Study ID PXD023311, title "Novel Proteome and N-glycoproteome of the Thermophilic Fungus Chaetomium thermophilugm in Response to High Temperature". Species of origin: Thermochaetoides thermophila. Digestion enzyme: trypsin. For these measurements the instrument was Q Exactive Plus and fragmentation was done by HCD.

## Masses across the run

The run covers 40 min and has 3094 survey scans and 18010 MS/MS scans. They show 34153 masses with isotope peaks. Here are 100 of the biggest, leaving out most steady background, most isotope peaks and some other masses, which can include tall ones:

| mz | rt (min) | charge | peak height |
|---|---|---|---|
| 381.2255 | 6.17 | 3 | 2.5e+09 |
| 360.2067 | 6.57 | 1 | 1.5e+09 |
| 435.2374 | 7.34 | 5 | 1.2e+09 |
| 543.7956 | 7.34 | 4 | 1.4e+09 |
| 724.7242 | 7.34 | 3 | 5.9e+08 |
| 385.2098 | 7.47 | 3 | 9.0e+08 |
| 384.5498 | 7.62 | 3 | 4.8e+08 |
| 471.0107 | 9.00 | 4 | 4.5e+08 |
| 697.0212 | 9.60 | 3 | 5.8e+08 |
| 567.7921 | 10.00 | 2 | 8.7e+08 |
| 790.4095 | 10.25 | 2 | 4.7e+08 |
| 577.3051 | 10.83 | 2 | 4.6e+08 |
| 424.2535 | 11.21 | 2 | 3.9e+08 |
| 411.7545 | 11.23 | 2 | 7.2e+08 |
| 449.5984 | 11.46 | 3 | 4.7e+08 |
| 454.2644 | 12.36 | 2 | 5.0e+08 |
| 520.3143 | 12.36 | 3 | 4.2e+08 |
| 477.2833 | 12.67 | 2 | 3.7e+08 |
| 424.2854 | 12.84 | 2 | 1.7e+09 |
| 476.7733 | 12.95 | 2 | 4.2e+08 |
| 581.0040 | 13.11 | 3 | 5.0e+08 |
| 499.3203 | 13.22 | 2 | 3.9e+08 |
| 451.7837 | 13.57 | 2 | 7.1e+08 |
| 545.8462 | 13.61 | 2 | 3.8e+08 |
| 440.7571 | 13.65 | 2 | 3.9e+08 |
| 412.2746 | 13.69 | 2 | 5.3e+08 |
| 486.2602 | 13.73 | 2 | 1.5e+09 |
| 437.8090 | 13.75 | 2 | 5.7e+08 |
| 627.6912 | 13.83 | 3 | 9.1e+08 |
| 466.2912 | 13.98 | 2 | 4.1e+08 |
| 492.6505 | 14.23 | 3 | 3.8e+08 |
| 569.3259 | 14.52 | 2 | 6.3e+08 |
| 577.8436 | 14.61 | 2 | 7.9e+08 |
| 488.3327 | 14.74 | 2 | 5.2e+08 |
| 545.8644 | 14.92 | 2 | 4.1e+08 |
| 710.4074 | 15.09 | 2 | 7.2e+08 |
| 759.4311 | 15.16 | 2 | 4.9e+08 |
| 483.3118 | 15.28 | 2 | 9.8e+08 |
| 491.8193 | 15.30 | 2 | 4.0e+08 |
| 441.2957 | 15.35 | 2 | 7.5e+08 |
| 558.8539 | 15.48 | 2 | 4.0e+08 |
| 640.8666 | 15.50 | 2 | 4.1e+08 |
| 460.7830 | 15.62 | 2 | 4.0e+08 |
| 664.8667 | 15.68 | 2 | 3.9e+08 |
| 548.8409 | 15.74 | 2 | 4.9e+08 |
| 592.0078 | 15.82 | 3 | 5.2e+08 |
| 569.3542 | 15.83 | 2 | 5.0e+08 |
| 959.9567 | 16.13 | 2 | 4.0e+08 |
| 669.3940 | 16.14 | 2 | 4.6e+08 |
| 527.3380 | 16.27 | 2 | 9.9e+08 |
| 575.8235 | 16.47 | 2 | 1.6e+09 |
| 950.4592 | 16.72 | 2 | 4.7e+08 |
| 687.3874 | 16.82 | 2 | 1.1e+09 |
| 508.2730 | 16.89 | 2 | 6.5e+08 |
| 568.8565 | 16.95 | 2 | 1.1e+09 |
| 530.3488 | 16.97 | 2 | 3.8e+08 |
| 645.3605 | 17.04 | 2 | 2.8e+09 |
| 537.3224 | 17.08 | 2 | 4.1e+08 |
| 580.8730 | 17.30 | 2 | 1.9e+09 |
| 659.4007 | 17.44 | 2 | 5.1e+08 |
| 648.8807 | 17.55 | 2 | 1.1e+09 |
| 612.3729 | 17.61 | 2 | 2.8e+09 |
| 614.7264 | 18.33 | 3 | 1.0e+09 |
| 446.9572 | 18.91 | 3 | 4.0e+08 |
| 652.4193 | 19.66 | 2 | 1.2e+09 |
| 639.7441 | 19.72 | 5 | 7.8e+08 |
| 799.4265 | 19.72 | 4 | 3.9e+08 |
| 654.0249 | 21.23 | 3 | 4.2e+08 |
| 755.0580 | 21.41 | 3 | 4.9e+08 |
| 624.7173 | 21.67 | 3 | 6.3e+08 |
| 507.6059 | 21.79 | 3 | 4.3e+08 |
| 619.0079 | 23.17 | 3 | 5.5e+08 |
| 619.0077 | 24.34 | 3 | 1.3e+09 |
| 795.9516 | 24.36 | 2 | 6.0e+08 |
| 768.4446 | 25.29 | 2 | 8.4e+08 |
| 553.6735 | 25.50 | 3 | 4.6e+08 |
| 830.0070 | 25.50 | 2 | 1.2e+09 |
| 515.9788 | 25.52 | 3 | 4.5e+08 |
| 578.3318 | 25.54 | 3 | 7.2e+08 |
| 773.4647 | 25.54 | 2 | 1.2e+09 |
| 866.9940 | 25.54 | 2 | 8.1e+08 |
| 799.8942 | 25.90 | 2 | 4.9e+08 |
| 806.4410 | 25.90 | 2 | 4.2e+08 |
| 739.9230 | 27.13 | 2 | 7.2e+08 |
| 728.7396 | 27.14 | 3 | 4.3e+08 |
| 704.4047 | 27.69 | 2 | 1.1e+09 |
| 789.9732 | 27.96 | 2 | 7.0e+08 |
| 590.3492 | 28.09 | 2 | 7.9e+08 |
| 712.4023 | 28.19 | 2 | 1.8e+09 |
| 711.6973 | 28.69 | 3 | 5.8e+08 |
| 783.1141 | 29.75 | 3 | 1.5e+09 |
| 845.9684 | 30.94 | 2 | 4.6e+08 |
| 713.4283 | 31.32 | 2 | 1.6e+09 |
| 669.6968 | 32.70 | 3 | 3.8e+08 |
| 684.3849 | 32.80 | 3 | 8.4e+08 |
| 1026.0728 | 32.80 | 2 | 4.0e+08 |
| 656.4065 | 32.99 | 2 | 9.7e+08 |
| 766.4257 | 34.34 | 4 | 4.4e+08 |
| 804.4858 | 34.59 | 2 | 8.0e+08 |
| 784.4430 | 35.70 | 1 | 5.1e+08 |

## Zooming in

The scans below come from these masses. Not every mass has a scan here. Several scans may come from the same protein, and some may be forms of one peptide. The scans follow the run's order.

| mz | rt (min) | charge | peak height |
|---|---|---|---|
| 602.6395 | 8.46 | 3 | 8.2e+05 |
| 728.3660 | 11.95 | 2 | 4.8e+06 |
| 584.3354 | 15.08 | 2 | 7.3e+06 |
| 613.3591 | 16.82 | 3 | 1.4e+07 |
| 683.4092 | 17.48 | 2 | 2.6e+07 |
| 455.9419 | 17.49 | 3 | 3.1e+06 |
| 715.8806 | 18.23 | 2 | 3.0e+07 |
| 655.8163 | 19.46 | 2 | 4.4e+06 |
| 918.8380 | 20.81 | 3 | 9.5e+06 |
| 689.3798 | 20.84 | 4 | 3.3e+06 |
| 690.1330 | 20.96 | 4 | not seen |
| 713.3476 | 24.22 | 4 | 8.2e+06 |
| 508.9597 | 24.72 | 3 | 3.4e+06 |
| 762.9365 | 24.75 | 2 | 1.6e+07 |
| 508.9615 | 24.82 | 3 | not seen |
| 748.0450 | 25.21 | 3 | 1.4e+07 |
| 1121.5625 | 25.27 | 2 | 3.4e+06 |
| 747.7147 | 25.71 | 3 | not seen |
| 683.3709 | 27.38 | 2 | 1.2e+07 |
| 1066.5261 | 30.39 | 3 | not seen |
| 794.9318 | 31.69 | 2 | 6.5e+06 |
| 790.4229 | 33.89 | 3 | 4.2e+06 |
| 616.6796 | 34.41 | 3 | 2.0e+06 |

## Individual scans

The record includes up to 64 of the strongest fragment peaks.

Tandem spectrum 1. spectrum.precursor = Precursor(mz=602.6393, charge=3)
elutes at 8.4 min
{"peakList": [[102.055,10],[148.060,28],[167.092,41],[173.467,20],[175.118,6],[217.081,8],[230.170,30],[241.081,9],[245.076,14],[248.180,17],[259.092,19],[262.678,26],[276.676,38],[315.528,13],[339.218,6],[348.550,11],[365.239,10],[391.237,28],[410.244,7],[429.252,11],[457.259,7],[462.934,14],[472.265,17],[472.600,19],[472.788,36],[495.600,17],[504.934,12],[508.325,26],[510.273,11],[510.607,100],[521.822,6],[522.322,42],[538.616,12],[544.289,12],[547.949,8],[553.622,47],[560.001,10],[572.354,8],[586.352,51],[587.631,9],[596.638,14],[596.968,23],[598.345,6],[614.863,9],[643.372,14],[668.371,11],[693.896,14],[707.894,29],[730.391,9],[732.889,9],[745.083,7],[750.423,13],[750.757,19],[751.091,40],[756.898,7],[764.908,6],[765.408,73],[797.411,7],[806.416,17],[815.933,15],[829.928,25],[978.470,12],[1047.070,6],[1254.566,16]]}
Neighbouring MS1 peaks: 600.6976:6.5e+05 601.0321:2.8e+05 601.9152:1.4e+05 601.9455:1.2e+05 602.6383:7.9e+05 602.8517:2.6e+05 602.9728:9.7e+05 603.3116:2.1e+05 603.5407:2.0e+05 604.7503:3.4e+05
Proposed peptide: (tmt)-H(cam)K(tmt)YVQGGEDEE - 0.75
Protein: Complex III subunit 9 (CTHT_0056410, G0SC94, Chaetomium thermophilum), if the peptide is right
Assignments: 765.408: b(9) 2+ | 586.352: b(5) 2+ | 522.322: b(4) 2+ | 472.788: b(3) 2+ | 230.170: intact tag | 707.894: b(8) 2+ | 148.060: y(1) | 829.928: b(10) 2+ | 596.968: prec-NH3 3+ | 259.092: y(2)-H2O | 596.638: prec-H2O 3+ | 643.372: b(7) 2+ | 102.055: imm(E) | 614.863: b(6) 2+ | 756.898: b(9)-NH3 2+

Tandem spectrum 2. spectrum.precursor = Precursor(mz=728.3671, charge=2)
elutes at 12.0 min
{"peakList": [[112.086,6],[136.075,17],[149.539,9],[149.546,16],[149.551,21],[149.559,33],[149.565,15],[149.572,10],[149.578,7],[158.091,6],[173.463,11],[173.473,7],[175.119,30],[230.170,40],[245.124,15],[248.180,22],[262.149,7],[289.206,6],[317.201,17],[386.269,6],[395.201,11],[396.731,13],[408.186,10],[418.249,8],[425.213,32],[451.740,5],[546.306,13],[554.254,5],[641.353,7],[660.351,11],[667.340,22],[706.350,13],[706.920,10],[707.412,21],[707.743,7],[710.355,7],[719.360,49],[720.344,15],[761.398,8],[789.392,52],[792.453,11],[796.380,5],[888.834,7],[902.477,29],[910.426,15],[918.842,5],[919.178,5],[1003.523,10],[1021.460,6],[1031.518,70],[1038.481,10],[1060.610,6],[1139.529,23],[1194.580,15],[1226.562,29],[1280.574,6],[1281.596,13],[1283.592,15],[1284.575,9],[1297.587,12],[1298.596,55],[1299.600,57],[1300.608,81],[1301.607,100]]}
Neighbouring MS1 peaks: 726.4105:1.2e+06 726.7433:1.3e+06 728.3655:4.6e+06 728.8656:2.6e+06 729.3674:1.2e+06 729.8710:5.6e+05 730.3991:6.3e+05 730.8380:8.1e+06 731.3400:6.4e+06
Proposed peptide: (tmt)-STQNELEYSR - 0.99
Protein: Chromo domain-containing protein (CTHT_0028380, G0S7J6, Chaetomium thermophilum)
Assignments: 1031.518: b(7) | 789.392: b(5) | 719.360: prec-H2O 2+ | 230.170: intact tag | 425.213: y(3) | 175.119: y(1) | 902.477: b(6) | 1139.529: y(9) | 667.340: y(5) | 136.075: imm(Y) | 317.201: b(1) | 245.124: y(2)-NH3 | 910.426: y(7) | 1194.580: b(8) | 546.306: b(3) | 660.351: b(4) | 1003.523: a(7) | 1038.481: y(8) | 408.186: y(3)-NH3 | 761.398: a(5) | 418.249: b(2) | 262.149: y(2) | 289.206: a(1) | 158.091: y(1)-NH3 | 112.086: imm(R-NH3) | 1021.460: y(8)-NH3 | 554.254: y(4) | 796.380: y(6)

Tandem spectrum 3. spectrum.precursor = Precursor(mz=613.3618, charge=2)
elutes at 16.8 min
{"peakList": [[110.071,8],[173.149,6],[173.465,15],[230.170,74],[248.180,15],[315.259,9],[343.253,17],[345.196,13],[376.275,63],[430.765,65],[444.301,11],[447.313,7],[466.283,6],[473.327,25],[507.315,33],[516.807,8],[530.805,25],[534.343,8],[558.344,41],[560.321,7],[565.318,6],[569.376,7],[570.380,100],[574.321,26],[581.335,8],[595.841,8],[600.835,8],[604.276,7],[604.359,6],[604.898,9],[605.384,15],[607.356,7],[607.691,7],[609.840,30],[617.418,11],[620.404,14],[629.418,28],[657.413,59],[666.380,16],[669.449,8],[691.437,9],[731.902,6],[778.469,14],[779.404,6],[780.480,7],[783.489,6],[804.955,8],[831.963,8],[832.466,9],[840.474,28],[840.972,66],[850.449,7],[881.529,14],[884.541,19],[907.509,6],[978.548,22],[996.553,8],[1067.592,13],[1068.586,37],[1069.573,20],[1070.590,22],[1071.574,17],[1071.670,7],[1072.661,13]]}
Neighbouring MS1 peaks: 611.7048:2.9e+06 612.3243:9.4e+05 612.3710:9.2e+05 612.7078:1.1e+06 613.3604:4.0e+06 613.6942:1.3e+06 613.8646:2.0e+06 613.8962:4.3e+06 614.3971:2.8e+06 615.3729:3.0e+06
Proposed peptide: (tmt)-DTYGLAK(tmt) - 0.90
Protein: Armadillo-like helical domain-containing protein (CTHT_0000950, G0RYX8, Chaetomium thermophilum)
Assignments: 230.170: intact tag | 376.275: y(1) | 881.529: y(6) | 345.196: b(1) | 617.418: y(4) | 850.449: b(6) | 780.480: y(5) | 447.313: y(2) | 604.359: prec-H2O 2+
Probably mixed in: (tmt)-LTNVPPK(tmt) (2+), giving 444.301: b(2) | 473.327: y(2) | 558.344: b(3) | 570.380: y(3) | 657.413: b(4) | 669.449: y(4) | 783.489: y(5) | 884.541: y(6)

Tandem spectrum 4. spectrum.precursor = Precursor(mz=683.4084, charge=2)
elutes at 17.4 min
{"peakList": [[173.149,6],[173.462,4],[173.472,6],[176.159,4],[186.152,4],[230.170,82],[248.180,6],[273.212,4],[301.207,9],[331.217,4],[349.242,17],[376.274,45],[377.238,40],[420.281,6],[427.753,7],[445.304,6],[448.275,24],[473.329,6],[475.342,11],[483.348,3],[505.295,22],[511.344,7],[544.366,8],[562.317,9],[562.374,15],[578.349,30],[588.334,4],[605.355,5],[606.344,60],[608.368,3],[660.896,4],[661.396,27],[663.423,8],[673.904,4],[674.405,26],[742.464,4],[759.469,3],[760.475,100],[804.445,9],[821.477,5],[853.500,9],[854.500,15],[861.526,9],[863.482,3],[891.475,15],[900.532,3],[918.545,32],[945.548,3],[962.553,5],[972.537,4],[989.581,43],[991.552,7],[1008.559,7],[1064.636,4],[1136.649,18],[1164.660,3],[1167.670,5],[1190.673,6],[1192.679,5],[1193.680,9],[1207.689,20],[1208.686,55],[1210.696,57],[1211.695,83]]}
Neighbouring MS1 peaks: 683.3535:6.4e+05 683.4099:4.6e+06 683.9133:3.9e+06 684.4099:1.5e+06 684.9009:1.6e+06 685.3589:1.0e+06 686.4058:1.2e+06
Proposed peptide: (tmt)-FAGTPTSVK(tmt) - 0.99
Protein: D-lactate dehydrogenase (cytochrome) (CTHT_0073400, G0SHU4, Chaetomium thermophilum)
Assignments: 760.475: y(5) | 230.170: intact tag | 606.344: b(4) | 376.274: y(1) | 989.581: y(8) | 377.238: b(1) | 918.545: y(7) | 578.349: a(4) | 674.405: prec-H2O 2+ | 448.275: b(2) | 505.295: b(3) | 349.242: a(1) | 562.374: y(3) | 891.475: b(7) | 475.342: y(2) | 861.526: y(6) | 804.445: b(6) | 544.366: y(3)-H2O | 663.423: y(4) | 420.281: a(2) | 588.334: b(4)-H2O | 742.464: y(5)-H2O | 972.537: b(8)-H2O | 900.532: y(7)-H2O | 863.482: a(7)

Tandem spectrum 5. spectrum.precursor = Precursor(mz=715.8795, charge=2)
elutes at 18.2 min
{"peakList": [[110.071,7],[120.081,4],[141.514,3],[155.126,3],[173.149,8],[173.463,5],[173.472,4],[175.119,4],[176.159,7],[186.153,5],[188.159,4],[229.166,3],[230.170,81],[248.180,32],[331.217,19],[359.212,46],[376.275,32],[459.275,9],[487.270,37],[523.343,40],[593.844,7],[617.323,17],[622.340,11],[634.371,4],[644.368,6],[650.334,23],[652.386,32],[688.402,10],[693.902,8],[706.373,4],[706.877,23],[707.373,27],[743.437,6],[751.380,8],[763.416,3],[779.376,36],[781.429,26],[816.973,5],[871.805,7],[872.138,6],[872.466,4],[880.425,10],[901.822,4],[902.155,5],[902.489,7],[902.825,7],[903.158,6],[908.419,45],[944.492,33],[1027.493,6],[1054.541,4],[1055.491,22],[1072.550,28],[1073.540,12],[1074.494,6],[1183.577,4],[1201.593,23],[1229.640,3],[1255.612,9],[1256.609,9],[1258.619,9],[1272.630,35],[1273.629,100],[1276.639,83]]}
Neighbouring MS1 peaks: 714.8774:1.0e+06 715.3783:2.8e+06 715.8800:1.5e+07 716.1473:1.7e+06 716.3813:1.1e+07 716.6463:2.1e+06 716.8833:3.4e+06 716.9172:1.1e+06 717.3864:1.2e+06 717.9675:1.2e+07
Proposed peptide: (tmt)-EQYEEFK(tmt) - 0.99
Protein: K Homology domain-containing protein (CTHT_0008720, G0S047, Chaetomium thermophilum)
Assignments: 230.170: intact tag | 359.212: b(1) | 908.419: b(5) | 523.343: y(2) | 487.270: b(2) | 779.376: b(4) | 944.492: y(5) | 652.386: y(3) | 376.275: y(1) | 1072.550: y(6) | 707.373: prec-NH3 2+ | 781.429: y(4) | 650.334: b(3) | 706.877: prec-H2O 2+ | 1055.491: b(6) | 331.217: a(1) | 622.340: a(3) | 880.425: a(5) | 459.275: a(2) | 751.380: a(4) | 1027.493: a(6) | 634.371: y(3)-H2O | 1054.541: y(6)-H2O | 120.081: imm(F) | 763.416: y(4)-H2O

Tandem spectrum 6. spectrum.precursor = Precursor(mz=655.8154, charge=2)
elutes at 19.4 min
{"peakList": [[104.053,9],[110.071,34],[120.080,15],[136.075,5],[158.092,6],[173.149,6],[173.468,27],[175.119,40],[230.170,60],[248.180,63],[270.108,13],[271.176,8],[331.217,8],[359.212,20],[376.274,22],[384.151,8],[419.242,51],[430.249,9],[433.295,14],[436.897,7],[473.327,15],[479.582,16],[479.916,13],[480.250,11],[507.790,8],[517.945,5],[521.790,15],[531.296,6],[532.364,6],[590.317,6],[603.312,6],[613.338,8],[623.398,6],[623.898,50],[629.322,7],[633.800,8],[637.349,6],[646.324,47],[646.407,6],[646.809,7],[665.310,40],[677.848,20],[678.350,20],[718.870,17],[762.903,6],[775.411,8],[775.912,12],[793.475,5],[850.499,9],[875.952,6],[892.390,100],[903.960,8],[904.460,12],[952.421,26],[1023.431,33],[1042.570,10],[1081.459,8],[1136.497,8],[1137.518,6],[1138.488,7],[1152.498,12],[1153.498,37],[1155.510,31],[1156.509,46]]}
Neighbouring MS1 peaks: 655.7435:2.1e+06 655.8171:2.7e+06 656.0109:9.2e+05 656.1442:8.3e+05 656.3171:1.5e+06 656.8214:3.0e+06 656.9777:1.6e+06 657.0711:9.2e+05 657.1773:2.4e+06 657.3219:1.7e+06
Proposed peptide: (tmt)-EATDMDMLR - 0.99
Protein: Guanine nucleotide-exchange factor SEC12 (CTHT_0024240, G0S5B7, Chaetomium thermophilum)
Assignments: 892.390: b(6) | 230.170: intact tag | 419.242: y(3) | 646.324: b(4) | 175.119: y(1) | 665.310: y(5) | 1023.431: b(7) | 952.421: y(8) | 359.212: b(1) | 104.053: imm(M) | 430.249: b(2) | 331.217: a(1) | 271.176: y(2)-NH3 | 646.809: prec-H2O 2+ | 531.296: b(3) | 158.092: y(1)-NH3

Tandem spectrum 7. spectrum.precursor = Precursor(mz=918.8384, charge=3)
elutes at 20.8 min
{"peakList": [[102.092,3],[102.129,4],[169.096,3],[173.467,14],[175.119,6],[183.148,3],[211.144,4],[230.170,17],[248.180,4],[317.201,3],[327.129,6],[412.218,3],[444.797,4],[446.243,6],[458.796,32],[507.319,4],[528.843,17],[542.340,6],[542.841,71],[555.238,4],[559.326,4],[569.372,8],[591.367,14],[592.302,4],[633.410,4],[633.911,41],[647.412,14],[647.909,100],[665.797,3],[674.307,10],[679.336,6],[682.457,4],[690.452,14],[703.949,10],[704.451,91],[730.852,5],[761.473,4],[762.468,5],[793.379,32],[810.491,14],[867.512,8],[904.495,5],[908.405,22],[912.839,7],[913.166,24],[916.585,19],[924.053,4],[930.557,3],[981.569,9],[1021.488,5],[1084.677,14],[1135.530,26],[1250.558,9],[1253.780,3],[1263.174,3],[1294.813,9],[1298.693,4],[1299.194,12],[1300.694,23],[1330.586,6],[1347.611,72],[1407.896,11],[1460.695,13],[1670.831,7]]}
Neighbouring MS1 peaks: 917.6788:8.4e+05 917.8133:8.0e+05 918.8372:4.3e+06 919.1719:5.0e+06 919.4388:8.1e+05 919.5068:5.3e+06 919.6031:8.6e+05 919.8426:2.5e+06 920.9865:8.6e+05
Proposed peptide: (tmt)-SELK(tmt)PAPILPDNIDNSSTTQR - 0.99
Protein: MARVEL domain-containing protein (CTHT_0065350, G0SG78, Chaetomium thermophilum)
Assignments: 647.909: b(8) 2+ | 704.451: b(9) 2+ | 1347.611: y(12) | 542.841: b(6) 2+ | 458.796: b(4) 2+ | 793.379: y(7) | 1135.530: y(10) | 913.166: prec-NH3 3+ | 908.405: y(8) | 916.585: b(4) | 230.170: intact tag | 591.367: b(7) 2+ | 810.491: b(11) 2+ | 1084.677: b(6) | 1460.695: y(13) | 1407.896: b(9) | 674.307: y(12) 2+ | 1250.558: y(11) | 1294.813: b(8) | 981.569: b(14) 2+ | 867.512: b(12) 2+ | 1670.831: y(15) | 912.839: prec-H2O 3+ | 1330.586: y(12)-NH3 | 327.129: internal-PDN | 446.243: b(2) | 679.336: y(6) | 175.119: y(1) | 1021.488: y(9) | 730.852: y(13) 2+ | 559.326: b(3) | 924.053: b(13) 2+ | 507.319: b(5) 2+ | 555.238: internal-PDNID | 592.302: y(5) | 211.144: internal-PI | 169.096: internal-PA | 317.201: b(1) | 665.797: y(12)-NH3 2+ | 183.148: internal-PI-CO

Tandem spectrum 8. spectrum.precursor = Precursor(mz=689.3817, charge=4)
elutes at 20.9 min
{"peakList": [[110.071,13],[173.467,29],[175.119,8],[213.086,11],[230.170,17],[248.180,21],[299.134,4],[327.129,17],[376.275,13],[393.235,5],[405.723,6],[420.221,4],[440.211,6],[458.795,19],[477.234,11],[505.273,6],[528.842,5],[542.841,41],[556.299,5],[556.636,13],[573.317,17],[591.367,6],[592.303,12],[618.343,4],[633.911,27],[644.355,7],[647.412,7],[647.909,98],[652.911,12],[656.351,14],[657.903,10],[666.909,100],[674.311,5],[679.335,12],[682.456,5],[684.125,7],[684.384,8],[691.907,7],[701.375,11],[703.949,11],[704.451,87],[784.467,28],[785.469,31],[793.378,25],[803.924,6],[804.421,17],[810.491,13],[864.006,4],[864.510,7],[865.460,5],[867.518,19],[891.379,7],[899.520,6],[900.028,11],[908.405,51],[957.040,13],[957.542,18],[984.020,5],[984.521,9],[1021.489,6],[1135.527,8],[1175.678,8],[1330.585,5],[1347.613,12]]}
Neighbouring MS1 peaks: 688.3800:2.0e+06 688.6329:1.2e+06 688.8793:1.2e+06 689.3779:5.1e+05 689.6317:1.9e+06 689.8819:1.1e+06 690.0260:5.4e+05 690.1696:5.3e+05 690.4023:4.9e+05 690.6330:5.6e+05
The same neutral mass as scan 7, in a different charge state and at about the same time. Recurring here: scan 7's y(5), y(6), y(7), y(8), y(9), y(10), y(12) and y(12) 2+.
Proposed peptide: (tmt)-SELK(tmt)PAPILPDNIDNSSTTQR - 0.99
Protein: MARVEL domain-containing protein (CTHT_0065350, G0SG78, Chaetomium thermophilum)
Assignments: 647.909: b(8) 2+ | 704.451: b(9) 2+ | 908.405: y(8) | 542.841: b(6) 2+ | 793.378: y(7) | 458.795: b(4) 2+ | 867.518: b(12) 2+ | 230.170: intact tag | 327.129: internal-PDN | 810.491: b(11) 2+ | 679.335: y(6) | 592.303: y(5) | 1347.613: y(12) | 213.086: internal-PD | 175.119: y(1) | 1135.527: y(10) | 891.379: y(8)-NH3 | 1021.489: y(9) | 440.211: internal-LPDN | 505.273: y(4) | 591.367: b(7) 2+ | 674.311: y(12) 2+ | 1330.585: y(12)-NH3

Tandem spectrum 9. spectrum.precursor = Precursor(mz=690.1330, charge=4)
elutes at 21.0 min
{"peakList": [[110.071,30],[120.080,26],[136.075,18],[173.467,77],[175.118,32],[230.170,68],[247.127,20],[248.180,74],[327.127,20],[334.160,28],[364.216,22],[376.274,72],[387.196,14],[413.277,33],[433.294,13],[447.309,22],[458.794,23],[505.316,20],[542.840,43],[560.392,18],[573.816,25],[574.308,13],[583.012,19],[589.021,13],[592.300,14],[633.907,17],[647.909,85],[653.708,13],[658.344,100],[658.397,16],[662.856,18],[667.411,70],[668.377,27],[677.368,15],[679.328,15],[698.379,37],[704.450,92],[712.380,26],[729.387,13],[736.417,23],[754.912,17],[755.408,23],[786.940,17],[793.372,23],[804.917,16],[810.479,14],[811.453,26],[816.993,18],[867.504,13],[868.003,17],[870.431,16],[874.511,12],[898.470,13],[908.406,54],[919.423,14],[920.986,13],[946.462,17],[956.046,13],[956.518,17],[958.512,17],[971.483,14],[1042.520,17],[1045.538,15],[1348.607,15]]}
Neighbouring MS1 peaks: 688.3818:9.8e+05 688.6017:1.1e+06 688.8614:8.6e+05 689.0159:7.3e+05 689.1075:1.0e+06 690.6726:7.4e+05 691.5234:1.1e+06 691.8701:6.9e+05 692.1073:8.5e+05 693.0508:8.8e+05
Proposed peptide: (tmt)-SELK(tmt)PAPILPDNIDNSSTTQR with an M+3 precursor - 0.98
Protein: MARVEL domain-containing protein (CTHT_0065350, G0SG78, Chaetomium thermophilum)
Assignments: 704.450: b(9) 2+ | 647.909: b(8) 2+ | 230.170: intact tag | 908.406: y(8) | 542.840: b(6) 2+ | 175.118: y(1) | 458.794: b(4) 2+ | 793.372: y(7) | 327.127: internal-PDN | 868.003: b(12) 2+ iso1 | 679.328: y(6) | 810.479: b(11) 2+ | 592.300: y(5) | 387.196: y(3)-NH3 | 867.504: b(12) 2+

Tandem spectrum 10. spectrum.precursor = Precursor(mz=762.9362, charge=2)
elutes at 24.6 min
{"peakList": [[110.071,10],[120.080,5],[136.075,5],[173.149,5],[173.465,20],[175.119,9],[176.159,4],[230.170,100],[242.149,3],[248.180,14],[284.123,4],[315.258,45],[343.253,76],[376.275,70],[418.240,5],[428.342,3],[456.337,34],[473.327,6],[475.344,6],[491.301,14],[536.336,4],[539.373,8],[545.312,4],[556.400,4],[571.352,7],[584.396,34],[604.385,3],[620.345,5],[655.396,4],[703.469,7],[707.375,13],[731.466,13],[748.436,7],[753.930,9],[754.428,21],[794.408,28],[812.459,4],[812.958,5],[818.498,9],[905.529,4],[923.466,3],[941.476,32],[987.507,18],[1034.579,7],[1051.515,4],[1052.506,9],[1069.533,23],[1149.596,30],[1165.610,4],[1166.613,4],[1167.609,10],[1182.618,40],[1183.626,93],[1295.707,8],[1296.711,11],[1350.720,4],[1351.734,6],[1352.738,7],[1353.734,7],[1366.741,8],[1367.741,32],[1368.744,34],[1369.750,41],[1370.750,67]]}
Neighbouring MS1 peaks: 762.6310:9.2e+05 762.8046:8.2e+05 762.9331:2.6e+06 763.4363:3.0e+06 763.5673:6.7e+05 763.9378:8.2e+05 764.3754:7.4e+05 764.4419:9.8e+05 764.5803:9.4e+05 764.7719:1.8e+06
Proposed peptide: (tmt)-ILQFSSEDK(tmt) - 0.99
Protein: Dtdp-4-dehydrorhamnose reductase-like protein (CTHT_0028600, G0S7S0, Chaetomium thermophilum)
Assignments: 230.170: intact tag | 343.253: b(1) | 376.275: y(1) | 315.258: a(1) | 1182.618: y(8) | 456.337: b(2) | 584.396: b(3) | 941.476: y(6) | 1149.596: b(8) | 794.408: y(5) | 1069.533: y(7) | 754.428: prec-NH3 2+ | 491.301: y(2) | 731.466: b(4) | 707.375: y(4) | 753.930: prec-H2O 2+ | 1052.506: y(7)-NH3 | 818.498: b(5) | 1034.579: b(7) | 703.469: a(4) | 620.345: y(3) | 120.080: imm(F) | 556.400: a(3) | 1051.515: y(7)-H2O | 905.529: b(6) | 428.342: a(2) | 923.466: y(6)-H2O | 242.149: internal-LQ

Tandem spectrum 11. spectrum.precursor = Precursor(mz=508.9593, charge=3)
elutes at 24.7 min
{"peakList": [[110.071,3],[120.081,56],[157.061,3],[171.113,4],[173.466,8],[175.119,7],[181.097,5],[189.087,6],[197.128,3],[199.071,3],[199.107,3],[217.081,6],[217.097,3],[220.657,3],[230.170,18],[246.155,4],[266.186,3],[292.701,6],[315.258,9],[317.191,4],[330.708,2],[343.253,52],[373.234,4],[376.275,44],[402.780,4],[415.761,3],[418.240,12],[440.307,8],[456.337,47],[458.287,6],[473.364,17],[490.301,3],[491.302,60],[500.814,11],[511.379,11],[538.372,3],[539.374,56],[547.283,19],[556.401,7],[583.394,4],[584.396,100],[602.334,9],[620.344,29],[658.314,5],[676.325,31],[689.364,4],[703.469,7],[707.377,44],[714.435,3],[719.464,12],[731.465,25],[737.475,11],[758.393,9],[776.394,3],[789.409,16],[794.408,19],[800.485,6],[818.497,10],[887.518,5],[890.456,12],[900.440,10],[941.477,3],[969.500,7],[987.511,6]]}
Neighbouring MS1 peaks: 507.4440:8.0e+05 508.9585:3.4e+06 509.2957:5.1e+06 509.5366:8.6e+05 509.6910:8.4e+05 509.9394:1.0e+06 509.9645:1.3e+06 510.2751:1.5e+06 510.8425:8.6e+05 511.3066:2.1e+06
Same neutral mass as scan 10, in a different charge state and at about the same time. Recurring here: scan 10's b(4), b(5), y(1), y(2), y(3), y(4), y(5) and y(6).
Proposed peptide: (tmt)-ILQFSSEDK(tmt) - 0.99
Protein: Dtdp-4-dehydrorhamnose reductase-like protein (CTHT_0028600, G0S7S0, Chaetomium thermophilum)
Assignments: 584.396: b(3) | 491.302: y(2) | 120.081: imm(F) | 343.253: b(1) | 456.337: b(2) | 707.377: y(4) | 376.275: y(1) | 620.344: y(3) | 731.465: b(4) | 794.408: y(5) | 230.170: intact tag | 818.497: b(5) | 315.258: a(1) | 602.334: y(3)-H2O | 556.401: a(3) | 703.469: a(4) | 189.087: internal-SE-CO | 800.485: b(5)-H2O | 217.081: internal-SE | 887.518: b(6)-H2O | 689.364: y(4)-H2O | 246.155: y(2) 2+ | 941.477: y(6) | 199.071: internal-SE-H2O | 776.394: y(5)-H2O | 714.435: b(4)-NH3
Probably mixed in: (tmt)-LPVPTLEETAAR (3+), giving 175.119: y(1) | 317.191: y(3) | 418.240: y(4) | 440.307: b(2) | 539.374: b(3) | 547.283: y(5) | 676.325: y(6) | 737.475: b(5) | 789.409: y(7) | 890.456: y(8) | 987.511: y(9)

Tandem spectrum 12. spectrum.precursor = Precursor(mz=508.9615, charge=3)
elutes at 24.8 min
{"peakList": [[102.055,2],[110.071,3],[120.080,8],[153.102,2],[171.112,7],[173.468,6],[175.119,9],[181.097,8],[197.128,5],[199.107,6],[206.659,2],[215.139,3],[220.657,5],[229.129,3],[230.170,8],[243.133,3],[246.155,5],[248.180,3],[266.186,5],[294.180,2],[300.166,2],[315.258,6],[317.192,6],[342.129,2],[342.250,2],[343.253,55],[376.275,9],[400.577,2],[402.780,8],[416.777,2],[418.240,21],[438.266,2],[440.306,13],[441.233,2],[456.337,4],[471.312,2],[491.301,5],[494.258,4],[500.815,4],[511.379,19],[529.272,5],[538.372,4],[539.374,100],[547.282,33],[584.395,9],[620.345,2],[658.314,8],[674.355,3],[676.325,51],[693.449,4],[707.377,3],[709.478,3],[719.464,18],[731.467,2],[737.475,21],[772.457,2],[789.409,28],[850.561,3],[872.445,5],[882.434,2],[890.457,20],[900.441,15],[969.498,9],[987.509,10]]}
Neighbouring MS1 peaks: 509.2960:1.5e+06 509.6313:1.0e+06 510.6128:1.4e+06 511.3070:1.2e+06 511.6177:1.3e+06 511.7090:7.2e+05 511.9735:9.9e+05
Same neutral mass as scan 10, at another charge and at about the same time. The peaks in common include scan 10's b(1), b(2), b(3), b(4), y(1), y(2), y(3) and y(4).
Proposed peptide: (tmt)-ILQFSSEDK(tmt) - 0.99
Protein: Dtdp-4-dehydrorhamnose reductase-like protein (CTHT_0028600, G0S7S0, Chaetomium thermophilum)
Assignments: 343.253: b(1) | 376.275: y(1) | 584.395: b(3) | 230.170: intact tag | 120.080: imm(F) | 315.258: a(1) | 246.155: y(2) 2+ | 491.301: y(2) | 456.337: b(2) | 707.377: y(4) | 731.467: b(4) | 620.345: y(3) | 102.055: imm(E)
Probably mixed in: (tmt)-LPVPTLEETAAR (3+), giving 175.119: y(1) | 317.192: y(3) | 418.240: y(4) | 440.306: b(2) | 539.374: b(3) | 547.282: y(5) | 676.325: y(6) | 737.475: b(5) | 789.409: y(7) | 850.561: b(6) | 890.457: y(8) | 987.509: y(9)

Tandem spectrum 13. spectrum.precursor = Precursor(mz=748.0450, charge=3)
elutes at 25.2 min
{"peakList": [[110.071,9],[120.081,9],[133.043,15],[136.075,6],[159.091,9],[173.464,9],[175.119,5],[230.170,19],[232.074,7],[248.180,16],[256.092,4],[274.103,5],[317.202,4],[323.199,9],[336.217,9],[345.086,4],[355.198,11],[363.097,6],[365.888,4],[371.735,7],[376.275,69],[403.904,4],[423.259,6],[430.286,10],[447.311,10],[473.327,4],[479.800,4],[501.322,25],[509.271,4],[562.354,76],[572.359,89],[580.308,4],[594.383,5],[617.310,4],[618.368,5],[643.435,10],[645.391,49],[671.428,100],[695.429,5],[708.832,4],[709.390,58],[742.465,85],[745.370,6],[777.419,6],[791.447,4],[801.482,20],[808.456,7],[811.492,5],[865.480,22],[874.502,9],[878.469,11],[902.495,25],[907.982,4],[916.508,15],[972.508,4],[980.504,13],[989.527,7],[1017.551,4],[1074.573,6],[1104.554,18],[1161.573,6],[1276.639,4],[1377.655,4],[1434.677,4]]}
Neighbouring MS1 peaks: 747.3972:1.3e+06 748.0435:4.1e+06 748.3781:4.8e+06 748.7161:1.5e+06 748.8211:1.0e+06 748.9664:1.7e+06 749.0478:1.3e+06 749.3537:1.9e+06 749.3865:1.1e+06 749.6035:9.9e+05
Proposed peptide: (tmt)-SLAAVAC(cam)SDGTN(deam)GVM(ox)WK(tmt) - 0.99
Protein: Uncharacterized protein (CTHT_0068470, G0SH28, Chaetomium thermophilum)
Assignments: 671.428: b(5) | 572.359: b(4) | 742.465: b(6) | 562.354: y(2) | 376.275: y(1) | 709.390: y(3) | 645.391: y(3)-CH4SO | 902.495: b(7) | 501.322: b(3) | 865.480: y(5) | 801.482: y(5)-CH4SO | 230.170: intact tag | 1104.554: b(9) | 133.043: imm(C(cam)) | 916.508: y(6)-CH4SO | 980.504: y(6) | 355.198: y(3) 2+ | 643.435: a(5) | 430.286: b(2) | 323.199: y(3)-CH4SO 2+ | 874.502: a(7) | 159.091: imm(W) | 989.527: b(8) | 232.074: internal-AC(cam) | 808.456: y(4) | 1074.573: y(8)-CH4SO | 1161.573: b(10) | 363.097: internal-C(cam)SD | 274.103: internal-DGT | 1434.677: b(13) | 256.092: internal-DGT-H2O | 317.202: b(1) | 1276.639: y(10)-CH4SO | 1017.551: y(7)-CH4SO | 473.327: a(3) | 1377.655: b(12) | 345.086: internal-C(cam)SD-H2O

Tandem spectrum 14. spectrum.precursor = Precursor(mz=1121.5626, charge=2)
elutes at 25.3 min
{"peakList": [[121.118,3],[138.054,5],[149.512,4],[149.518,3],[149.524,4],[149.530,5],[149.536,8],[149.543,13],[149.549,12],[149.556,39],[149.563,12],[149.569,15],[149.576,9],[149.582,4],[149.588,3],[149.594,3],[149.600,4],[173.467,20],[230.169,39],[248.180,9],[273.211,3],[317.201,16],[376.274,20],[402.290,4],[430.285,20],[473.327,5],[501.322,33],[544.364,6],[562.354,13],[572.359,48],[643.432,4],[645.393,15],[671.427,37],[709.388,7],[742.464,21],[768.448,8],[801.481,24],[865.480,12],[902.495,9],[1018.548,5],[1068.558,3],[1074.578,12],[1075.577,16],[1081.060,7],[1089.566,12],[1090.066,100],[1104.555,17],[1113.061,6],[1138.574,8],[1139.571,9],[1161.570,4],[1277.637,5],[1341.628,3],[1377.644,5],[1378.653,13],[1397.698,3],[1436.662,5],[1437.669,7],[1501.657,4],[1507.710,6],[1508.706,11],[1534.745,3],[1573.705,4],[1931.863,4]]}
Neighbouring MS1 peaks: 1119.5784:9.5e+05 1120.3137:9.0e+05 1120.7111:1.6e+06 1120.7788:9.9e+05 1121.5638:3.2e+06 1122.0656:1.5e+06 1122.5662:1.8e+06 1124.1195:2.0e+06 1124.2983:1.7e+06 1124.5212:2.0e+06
Same neutral mass as scan 13, at another charge and at about the same time. Recurring here: that scan's b(7), b(9), b(10), b(12), y(1), y(2), y(3) and y(5).
Proposed peptide: (tmt)-SLAAVAC(cam)SDGTN(deam)GVM(ox)WK(tmt) - 0.98
Protein: Uncharacterized protein (CTHT_0068470, G0SH28, Chaetomium thermophilum)
Assignments: 572.359: b(4) | 230.169: intact tag | 671.427: b(5) | 501.322: b(3) | 801.481: y(5)-CH4SO | 742.464: b(6) | 376.274: y(1) | 430.285: b(2) | 1104.555: b(9) | 317.201: b(1) | 1075.577: y(8)-CH4SO iso1 | 645.393: y(3)-CH4SO | 562.354: y(2) | 1074.578: y(8)-CH4SO | 865.480: y(5) | 1089.566: prec-CH4SO 2+ | 902.495: b(7) | 1139.571: y(8) iso1 | 1138.574: y(8) | 1437.669: y(11)-CH4SO iso1 | 709.388: y(3) | 544.364: a(4) | 1436.662: y(11)-CH4SO | 1377.644: b(12) | 473.327: a(3) | 643.432: a(5) | 402.290: a(2) | 1161.570: b(10)

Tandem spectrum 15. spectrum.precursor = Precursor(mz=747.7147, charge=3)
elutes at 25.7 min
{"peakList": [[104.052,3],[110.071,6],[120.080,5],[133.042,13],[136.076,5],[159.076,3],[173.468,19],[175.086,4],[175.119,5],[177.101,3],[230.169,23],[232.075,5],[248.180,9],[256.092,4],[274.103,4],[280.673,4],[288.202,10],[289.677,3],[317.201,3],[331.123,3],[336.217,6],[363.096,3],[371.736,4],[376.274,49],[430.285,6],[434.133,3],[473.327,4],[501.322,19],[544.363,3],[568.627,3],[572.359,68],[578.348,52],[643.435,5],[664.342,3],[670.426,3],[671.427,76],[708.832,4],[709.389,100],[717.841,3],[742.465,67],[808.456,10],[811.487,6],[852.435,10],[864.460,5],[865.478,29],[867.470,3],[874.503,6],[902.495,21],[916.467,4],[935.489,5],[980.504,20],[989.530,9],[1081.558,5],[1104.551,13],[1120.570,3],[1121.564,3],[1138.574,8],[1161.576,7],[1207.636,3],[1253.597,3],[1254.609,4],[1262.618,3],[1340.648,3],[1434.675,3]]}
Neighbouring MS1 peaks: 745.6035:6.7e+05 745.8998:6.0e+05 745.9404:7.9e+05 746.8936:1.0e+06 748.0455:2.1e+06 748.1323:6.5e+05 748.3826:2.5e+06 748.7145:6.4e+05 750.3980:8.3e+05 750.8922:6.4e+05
Relative to scan 14, the neutral mass is about 0.99 Da lighter. The peaks in common include that scan's b(5), b(6), b(7), b(9), b(10), y(1), y(3) and y(5).
Proposed peptide: (tmt)-SLAAVAC(cam)SDGTNGVMW(ox)K(tmt) - 0.85 / (tmt)-SLAAVAC(cam)SDGTNGVM(ox)WK(tmt) - 0.10
Protein: Uncharacterized protein (CTHT_0068470, G0SH28, Chaetomium thermophilum)
Assignments for the leading candidate: 709.389: y(3) | 671.427: b(5) | 572.359: b(4) | 742.465: b(6) | 578.348: y(2) | 376.274: y(1) | 865.478: y(5) | 230.169: intact tag | 902.495: b(7) | 501.322: b(3) | 1104.551: b(9) | 133.042: imm(C(cam)) | 808.456: y(4) | 989.530: b(8) | 1161.576: b(10) | 430.285: b(2) | 874.503: a(7) | 643.435: a(5) | 232.075: internal-AC(cam) | 274.103: internal-DGT | 256.092: internal-DGT-H2O | 473.327: a(3) | 544.363: a(4) | 363.096: internal-C(cam)SD | 317.201: b(1) | 434.133: internal-AC(cam)SD | 104.052: imm(M) | 1262.618: b(11) | 1121.564: y(8)-NH3 iso1 | 159.076: internal-GT | 1120.570: y(8)-NH3 | 289.677: y(2) 2+

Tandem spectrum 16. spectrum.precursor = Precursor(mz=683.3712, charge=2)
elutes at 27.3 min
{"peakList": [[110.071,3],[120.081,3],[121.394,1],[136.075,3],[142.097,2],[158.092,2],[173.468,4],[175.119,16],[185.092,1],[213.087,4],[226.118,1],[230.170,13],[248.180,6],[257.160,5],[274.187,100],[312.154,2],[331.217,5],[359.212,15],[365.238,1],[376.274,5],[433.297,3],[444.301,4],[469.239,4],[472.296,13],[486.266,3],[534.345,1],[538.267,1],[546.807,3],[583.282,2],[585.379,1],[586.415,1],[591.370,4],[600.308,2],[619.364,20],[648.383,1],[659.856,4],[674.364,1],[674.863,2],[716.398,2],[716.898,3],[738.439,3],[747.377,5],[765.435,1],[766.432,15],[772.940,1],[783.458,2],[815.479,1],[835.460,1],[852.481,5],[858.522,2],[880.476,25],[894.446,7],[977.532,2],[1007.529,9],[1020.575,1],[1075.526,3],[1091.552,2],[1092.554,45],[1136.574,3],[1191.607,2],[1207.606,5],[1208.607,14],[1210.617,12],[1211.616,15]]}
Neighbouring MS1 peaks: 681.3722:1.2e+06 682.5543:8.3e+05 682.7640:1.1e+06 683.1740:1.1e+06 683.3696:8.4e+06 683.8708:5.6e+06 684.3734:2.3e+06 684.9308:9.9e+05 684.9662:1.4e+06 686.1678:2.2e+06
Proposed peptide: (tmt)-ELFFNPDVR - 0.99
Protein: Flap endonuclease 1 (CTHT_0016650, G0S2B5, Chaetomium thermophilum)
Assignments: 274.187: y(2) | 1092.554: b(7) | 880.476: b(5) | 619.364: b(3) | 175.119: y(1) | 766.432: b(4) | 359.212: b(1) | 472.296: b(2) | 230.170: intact tag | 1007.529: y(8) | 894.446: y(7) | 257.160: y(2)-NH3 | 331.217: a(1) | 852.481: a(5) | 747.377: y(6) | 469.239: y(4)-NH3 | 444.301: a(2) | 591.370: a(3) | 213.087: internal-PD | 120.081: imm(F) | 738.439: a(4) | 1075.526: b(7)-NH3 | 486.266: y(4) | 158.092: y(1)-NH3 | 583.282: y(5)-NH3 | 977.532: b(6) | 674.863: prec-NH3 2+ | 600.308: y(5) | 312.154: internal-PDV | 674.364: prec-H2O 2+ | 185.092: internal-PD-CO

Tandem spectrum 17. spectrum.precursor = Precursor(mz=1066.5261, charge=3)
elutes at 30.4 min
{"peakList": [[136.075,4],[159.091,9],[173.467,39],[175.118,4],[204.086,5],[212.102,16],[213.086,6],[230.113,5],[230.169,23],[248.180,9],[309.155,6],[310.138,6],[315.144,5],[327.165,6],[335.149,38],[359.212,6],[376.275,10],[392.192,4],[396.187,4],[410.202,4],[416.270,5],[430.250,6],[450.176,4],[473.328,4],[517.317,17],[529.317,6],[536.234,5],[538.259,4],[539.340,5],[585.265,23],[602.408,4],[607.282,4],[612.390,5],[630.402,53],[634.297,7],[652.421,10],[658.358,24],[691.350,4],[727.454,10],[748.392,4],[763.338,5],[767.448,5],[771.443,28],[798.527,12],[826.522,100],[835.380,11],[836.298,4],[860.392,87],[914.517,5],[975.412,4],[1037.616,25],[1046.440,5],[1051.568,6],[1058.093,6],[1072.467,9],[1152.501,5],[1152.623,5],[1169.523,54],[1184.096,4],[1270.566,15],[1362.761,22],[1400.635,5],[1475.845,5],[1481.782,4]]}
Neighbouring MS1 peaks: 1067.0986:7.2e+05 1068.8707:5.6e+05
Proposed peptide: (tmt)-SVTLPVPNPTQSYWQTPPDPELADC(cam)R - 0.99
Protein: FAD dependent oxidoreductase domain-containing protein (CTHT_0044540, G0S948, Chaetomium thermophilum)
Assignments: 826.522: b(6) | 860.392: y(7) | 1169.523: y(10) | 630.402: b(4) | 335.149: y(2) | 1037.616: b(8) | 585.265: y(10) 2+ | 230.169: intact tag | 517.317: b(3) | 212.102: internal-PN | 1270.566: y(11) | 798.527: a(6) | 727.454: b(5) | 159.091: imm(W) | 1072.467: y(9) | 634.297: y(5) | 309.155: internal-PNP | 327.165: internal-PTQ | 213.086: internal-PD | 310.138: internal-PPD | 416.270: b(2) | 315.144: internal-WQ | 230.113: internal-TQ | 763.338: y(6) | 536.234: internal-PPDPE | 1152.501: y(10)-NH3 | 612.390: b(4)-H2O | 136.075: imm(Y) | 175.118: y(1) | 975.412: y(8) | 450.176: y(3) | 538.259: internal-PNPTQ | 410.202: internal-PNPT | 602.408: a(4)

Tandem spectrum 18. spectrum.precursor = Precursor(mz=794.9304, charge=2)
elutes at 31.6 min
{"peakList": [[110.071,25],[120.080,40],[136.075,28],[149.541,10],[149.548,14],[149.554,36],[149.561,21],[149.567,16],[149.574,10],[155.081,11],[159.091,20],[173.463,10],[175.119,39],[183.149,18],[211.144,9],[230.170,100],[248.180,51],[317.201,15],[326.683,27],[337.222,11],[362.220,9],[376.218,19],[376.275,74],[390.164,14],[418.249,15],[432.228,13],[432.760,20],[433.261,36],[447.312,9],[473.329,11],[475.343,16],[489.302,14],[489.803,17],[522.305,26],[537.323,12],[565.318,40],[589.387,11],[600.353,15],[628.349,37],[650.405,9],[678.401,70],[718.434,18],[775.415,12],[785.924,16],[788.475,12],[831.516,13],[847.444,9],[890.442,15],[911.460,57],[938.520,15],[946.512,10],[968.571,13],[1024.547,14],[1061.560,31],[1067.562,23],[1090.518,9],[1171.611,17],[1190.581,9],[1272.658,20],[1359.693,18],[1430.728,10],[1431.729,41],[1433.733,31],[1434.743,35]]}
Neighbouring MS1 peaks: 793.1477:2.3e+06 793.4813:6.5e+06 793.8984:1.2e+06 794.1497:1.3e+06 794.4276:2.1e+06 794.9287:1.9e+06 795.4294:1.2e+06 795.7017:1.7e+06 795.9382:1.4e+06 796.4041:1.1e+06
Proposed peptide: (tmt)-STFLPYEFSIR - 0.99
Protein: Copper-exporting ATPase-like protein (CTHT_0043360, G0S8T9, Chaetomium thermophilum)
Assignments: 230.170: intact tag | 678.401: b(4) | 911.460: y(7) | 565.318: b(3) | 120.080: imm(F) | 175.119: y(1) | 136.075: imm(Y) | 522.305: y(4) | 1067.562: b(7) | 1272.658: y(10) | 1171.611: y(9) | 785.924: prec-H2O 2+ | 317.201: b(1) | 938.520: b(6) | 418.249: b(2) | 390.164: internal-PYE | 1024.547: y(8) | 537.323: a(3) | 650.405: a(4)

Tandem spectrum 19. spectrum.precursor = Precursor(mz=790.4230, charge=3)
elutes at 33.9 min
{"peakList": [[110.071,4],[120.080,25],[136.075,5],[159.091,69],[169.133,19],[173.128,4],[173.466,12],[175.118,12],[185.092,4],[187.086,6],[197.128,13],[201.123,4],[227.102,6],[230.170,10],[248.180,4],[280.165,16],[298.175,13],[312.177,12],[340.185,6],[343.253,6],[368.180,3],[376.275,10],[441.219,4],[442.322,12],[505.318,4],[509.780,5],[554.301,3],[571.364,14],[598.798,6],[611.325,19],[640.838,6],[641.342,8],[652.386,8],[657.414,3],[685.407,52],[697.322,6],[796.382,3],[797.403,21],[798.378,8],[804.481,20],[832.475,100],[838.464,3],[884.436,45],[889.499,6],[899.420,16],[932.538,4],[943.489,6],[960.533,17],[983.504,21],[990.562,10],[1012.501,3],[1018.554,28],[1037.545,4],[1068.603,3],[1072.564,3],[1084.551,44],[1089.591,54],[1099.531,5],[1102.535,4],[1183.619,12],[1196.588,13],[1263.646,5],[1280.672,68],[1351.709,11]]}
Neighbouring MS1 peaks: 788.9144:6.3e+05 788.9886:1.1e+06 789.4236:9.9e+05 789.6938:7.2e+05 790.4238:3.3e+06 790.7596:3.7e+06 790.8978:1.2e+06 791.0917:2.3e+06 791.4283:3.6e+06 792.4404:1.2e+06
Proposed peptide: (tmt)-LVENFWAPVTVSWGLEHR - 0.99
Protein: Glutamine synthetase (CTHT_0010780, G0S0P7, Chaetomium thermophilum)
Assignments: 832.475: b(5) | 159.091: imm(W) | 1280.672: y(11) | 1089.591: b(7) | 685.407: b(4) | 884.436: y(7) | 1084.551: y(9) | 1018.554: b(6) | 120.080: imm(F) | 983.504: y(8) | 797.403: y(6) | 804.481: a(5) | 169.133: internal-PV-CO | 611.325: y(5) | 280.165: internal-PVT-H2O | 571.364: b(3) | 298.175: internal-PVT | 197.128: internal-PV | 312.177: y(2) | 1183.619: y(10) | 175.118: y(1) | 442.322: b(2) | 1351.709: y(12) | 990.562: a(6) | 230.170: intact tag | 641.342: y(11) 2+ iso1 | 640.838: y(11) 2+ | 343.253: b(1) | 1263.646: y(11)-NH3 | 173.128: internal-VT-CO | 110.071: imm(H) | 441.219: y(3) | 201.123: internal-VT | 554.301: y(4) | 657.414: a(4) | 1072.564: b(7)-NH3

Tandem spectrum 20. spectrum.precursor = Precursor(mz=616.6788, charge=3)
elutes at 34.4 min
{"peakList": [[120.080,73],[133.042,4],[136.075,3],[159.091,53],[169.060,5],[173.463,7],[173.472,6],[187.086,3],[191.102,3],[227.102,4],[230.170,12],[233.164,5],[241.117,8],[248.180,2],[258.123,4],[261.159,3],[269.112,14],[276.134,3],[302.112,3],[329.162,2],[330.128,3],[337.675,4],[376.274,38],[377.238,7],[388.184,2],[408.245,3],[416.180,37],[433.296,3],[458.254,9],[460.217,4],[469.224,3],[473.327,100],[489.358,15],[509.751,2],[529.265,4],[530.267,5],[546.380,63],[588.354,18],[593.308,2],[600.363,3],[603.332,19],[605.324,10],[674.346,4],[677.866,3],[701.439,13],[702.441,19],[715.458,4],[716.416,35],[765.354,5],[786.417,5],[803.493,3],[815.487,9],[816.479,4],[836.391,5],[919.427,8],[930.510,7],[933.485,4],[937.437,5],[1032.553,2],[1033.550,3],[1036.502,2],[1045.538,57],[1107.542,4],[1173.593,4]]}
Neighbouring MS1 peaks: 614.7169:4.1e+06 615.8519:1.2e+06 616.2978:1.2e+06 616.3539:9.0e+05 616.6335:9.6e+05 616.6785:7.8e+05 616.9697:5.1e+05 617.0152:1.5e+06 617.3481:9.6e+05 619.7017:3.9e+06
Proposed peptide: (tmt)-FPEIVDDWAGLK(tmt) - 0.99
Protein: AB hydrolase-1 domain-containing protein (CTHT_0068730, G0SH53, Chaetomium thermophilum)
Assignments: 120.080: imm(F) | 546.380: y(3) | 1045.538: b(7) | 159.091: imm(W) | 376.274: y(1) | 716.416: b(4) | 603.332: b(3) | 489.358: y(2) | 230.170: intact tag | 815.487: b(5) | 377.238: b(1) | 930.510: b(6) | 227.102: internal-PE | 258.123: internal-WA | 330.128: internal-VDD | 1033.550: y(7) | 803.493: y(5) | 302.112: internal-DW

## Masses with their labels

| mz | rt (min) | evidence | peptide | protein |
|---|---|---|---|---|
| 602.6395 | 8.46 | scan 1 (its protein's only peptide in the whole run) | (tmt)-H(cam)K(tmt)YVQGGEDEE (uncertain) | Complex III subunit 9 (G0SC94), if the peptide is right (rests on one peptide) |
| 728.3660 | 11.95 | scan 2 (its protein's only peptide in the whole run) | (tmt)-STQNELEYSR | Chromo domain-containing protein (G0S7J6) (rests on one peptide) |
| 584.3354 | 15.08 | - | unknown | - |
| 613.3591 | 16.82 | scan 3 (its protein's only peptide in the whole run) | (tmt)-DTYGLAK(tmt) | Armadillo-like helical domain-containing protein (G0RYX8) (rests on one peptide) |
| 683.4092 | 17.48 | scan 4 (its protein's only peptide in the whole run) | (tmt)-FAGTPTSVK(tmt) | D-lactate dehydrogenase (cytochrome) (G0SHU4) (rests on one peptide) |
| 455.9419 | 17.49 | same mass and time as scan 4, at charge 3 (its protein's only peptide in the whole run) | (tmt)-FAGTPTSVK(tmt) | D-lactate dehydrogenase (cytochrome) (G0SHU4) (rests on one peptide) |
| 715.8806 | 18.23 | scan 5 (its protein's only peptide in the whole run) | (tmt)-EQYEEFK(tmt) | K Homology domain-containing protein (G0S047) (rests on one peptide) |
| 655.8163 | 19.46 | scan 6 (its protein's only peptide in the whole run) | (tmt)-EATDMDMLR | Guanine nucleotide-exchange factor SEC12 (G0S5B7) (rests on one peptide) |
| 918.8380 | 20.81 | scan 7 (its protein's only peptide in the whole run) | (tmt)-SELK(tmt)PAPILPDNIDNSSTTQR | MARVEL domain-containing protein (G0SG78) (rests on one peptide) |
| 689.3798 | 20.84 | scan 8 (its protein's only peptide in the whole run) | (tmt)-SELK(tmt)PAPILPDNIDNSSTTQR | MARVEL domain-containing protein (G0SG78) (rests on one peptide) |
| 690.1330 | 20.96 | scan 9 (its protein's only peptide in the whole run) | (tmt)-SELK(tmt)PAPILPDNIDNSSTTQR with an M+3 precursor | MARVEL domain-containing protein (G0SG78) (rests on one peptide) |
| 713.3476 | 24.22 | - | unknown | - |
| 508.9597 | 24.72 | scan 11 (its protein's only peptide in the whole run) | (tmt)-ILQFSSEDK(tmt) | Dtdp-4-dehydrorhamnose reductase-like protein (G0S7S0) (rests on one peptide) |
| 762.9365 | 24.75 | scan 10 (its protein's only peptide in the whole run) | (tmt)-ILQFSSEDK(tmt) | Dtdp-4-dehydrorhamnose reductase-like protein (G0S7S0) (rests on one peptide) |
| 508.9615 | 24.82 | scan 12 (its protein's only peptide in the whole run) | (tmt)-ILQFSSEDK(tmt) | Dtdp-4-dehydrorhamnose reductase-like protein (G0S7S0) (rests on one peptide) |
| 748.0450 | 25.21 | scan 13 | (tmt)-SLAAVAC(cam)SDGTN(deam)GVM(ox)WK(tmt) | Uncharacterized protein (G0SH28) |
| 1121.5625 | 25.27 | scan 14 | (tmt)-SLAAVAC(cam)SDGTN(deam)GVM(ox)WK(tmt) | Uncharacterized protein (G0SH28) |
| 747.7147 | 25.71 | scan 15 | (tmt)-SLAAVAC(cam)SDGTNGVMW(ox)K(tmt) (site uncertain) | Uncharacterized protein (G0SH28) |
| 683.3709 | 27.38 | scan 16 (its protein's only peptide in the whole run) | (tmt)-ELFFNPDVR | Flap endonuclease 1 (G0S2B5) (rests on one peptide) |
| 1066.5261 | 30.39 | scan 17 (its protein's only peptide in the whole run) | (tmt)-SVTLPVPNPTQSYWQTPPDPELADC(cam)R | FAD dependent oxidoreductase domain-containing protein (G0S948) (rests on one peptide) |
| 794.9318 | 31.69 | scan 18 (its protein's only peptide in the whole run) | (tmt)-STFLPYEFSIR | Copper-exporting ATPase-like protein (G0S8T9) (rests on one peptide) |
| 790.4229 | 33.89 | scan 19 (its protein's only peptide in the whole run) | (tmt)-LVENFWAPVTVSWGLEHR | Glutamine synthetase (G0S0P7) (rests on one peptide) |
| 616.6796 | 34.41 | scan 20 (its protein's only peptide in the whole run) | (tmt)-FPEIVDDWAGLK(tmt) | AB hydrolase-1 domain-containing protein (G0SH53) (rests on one peptide) |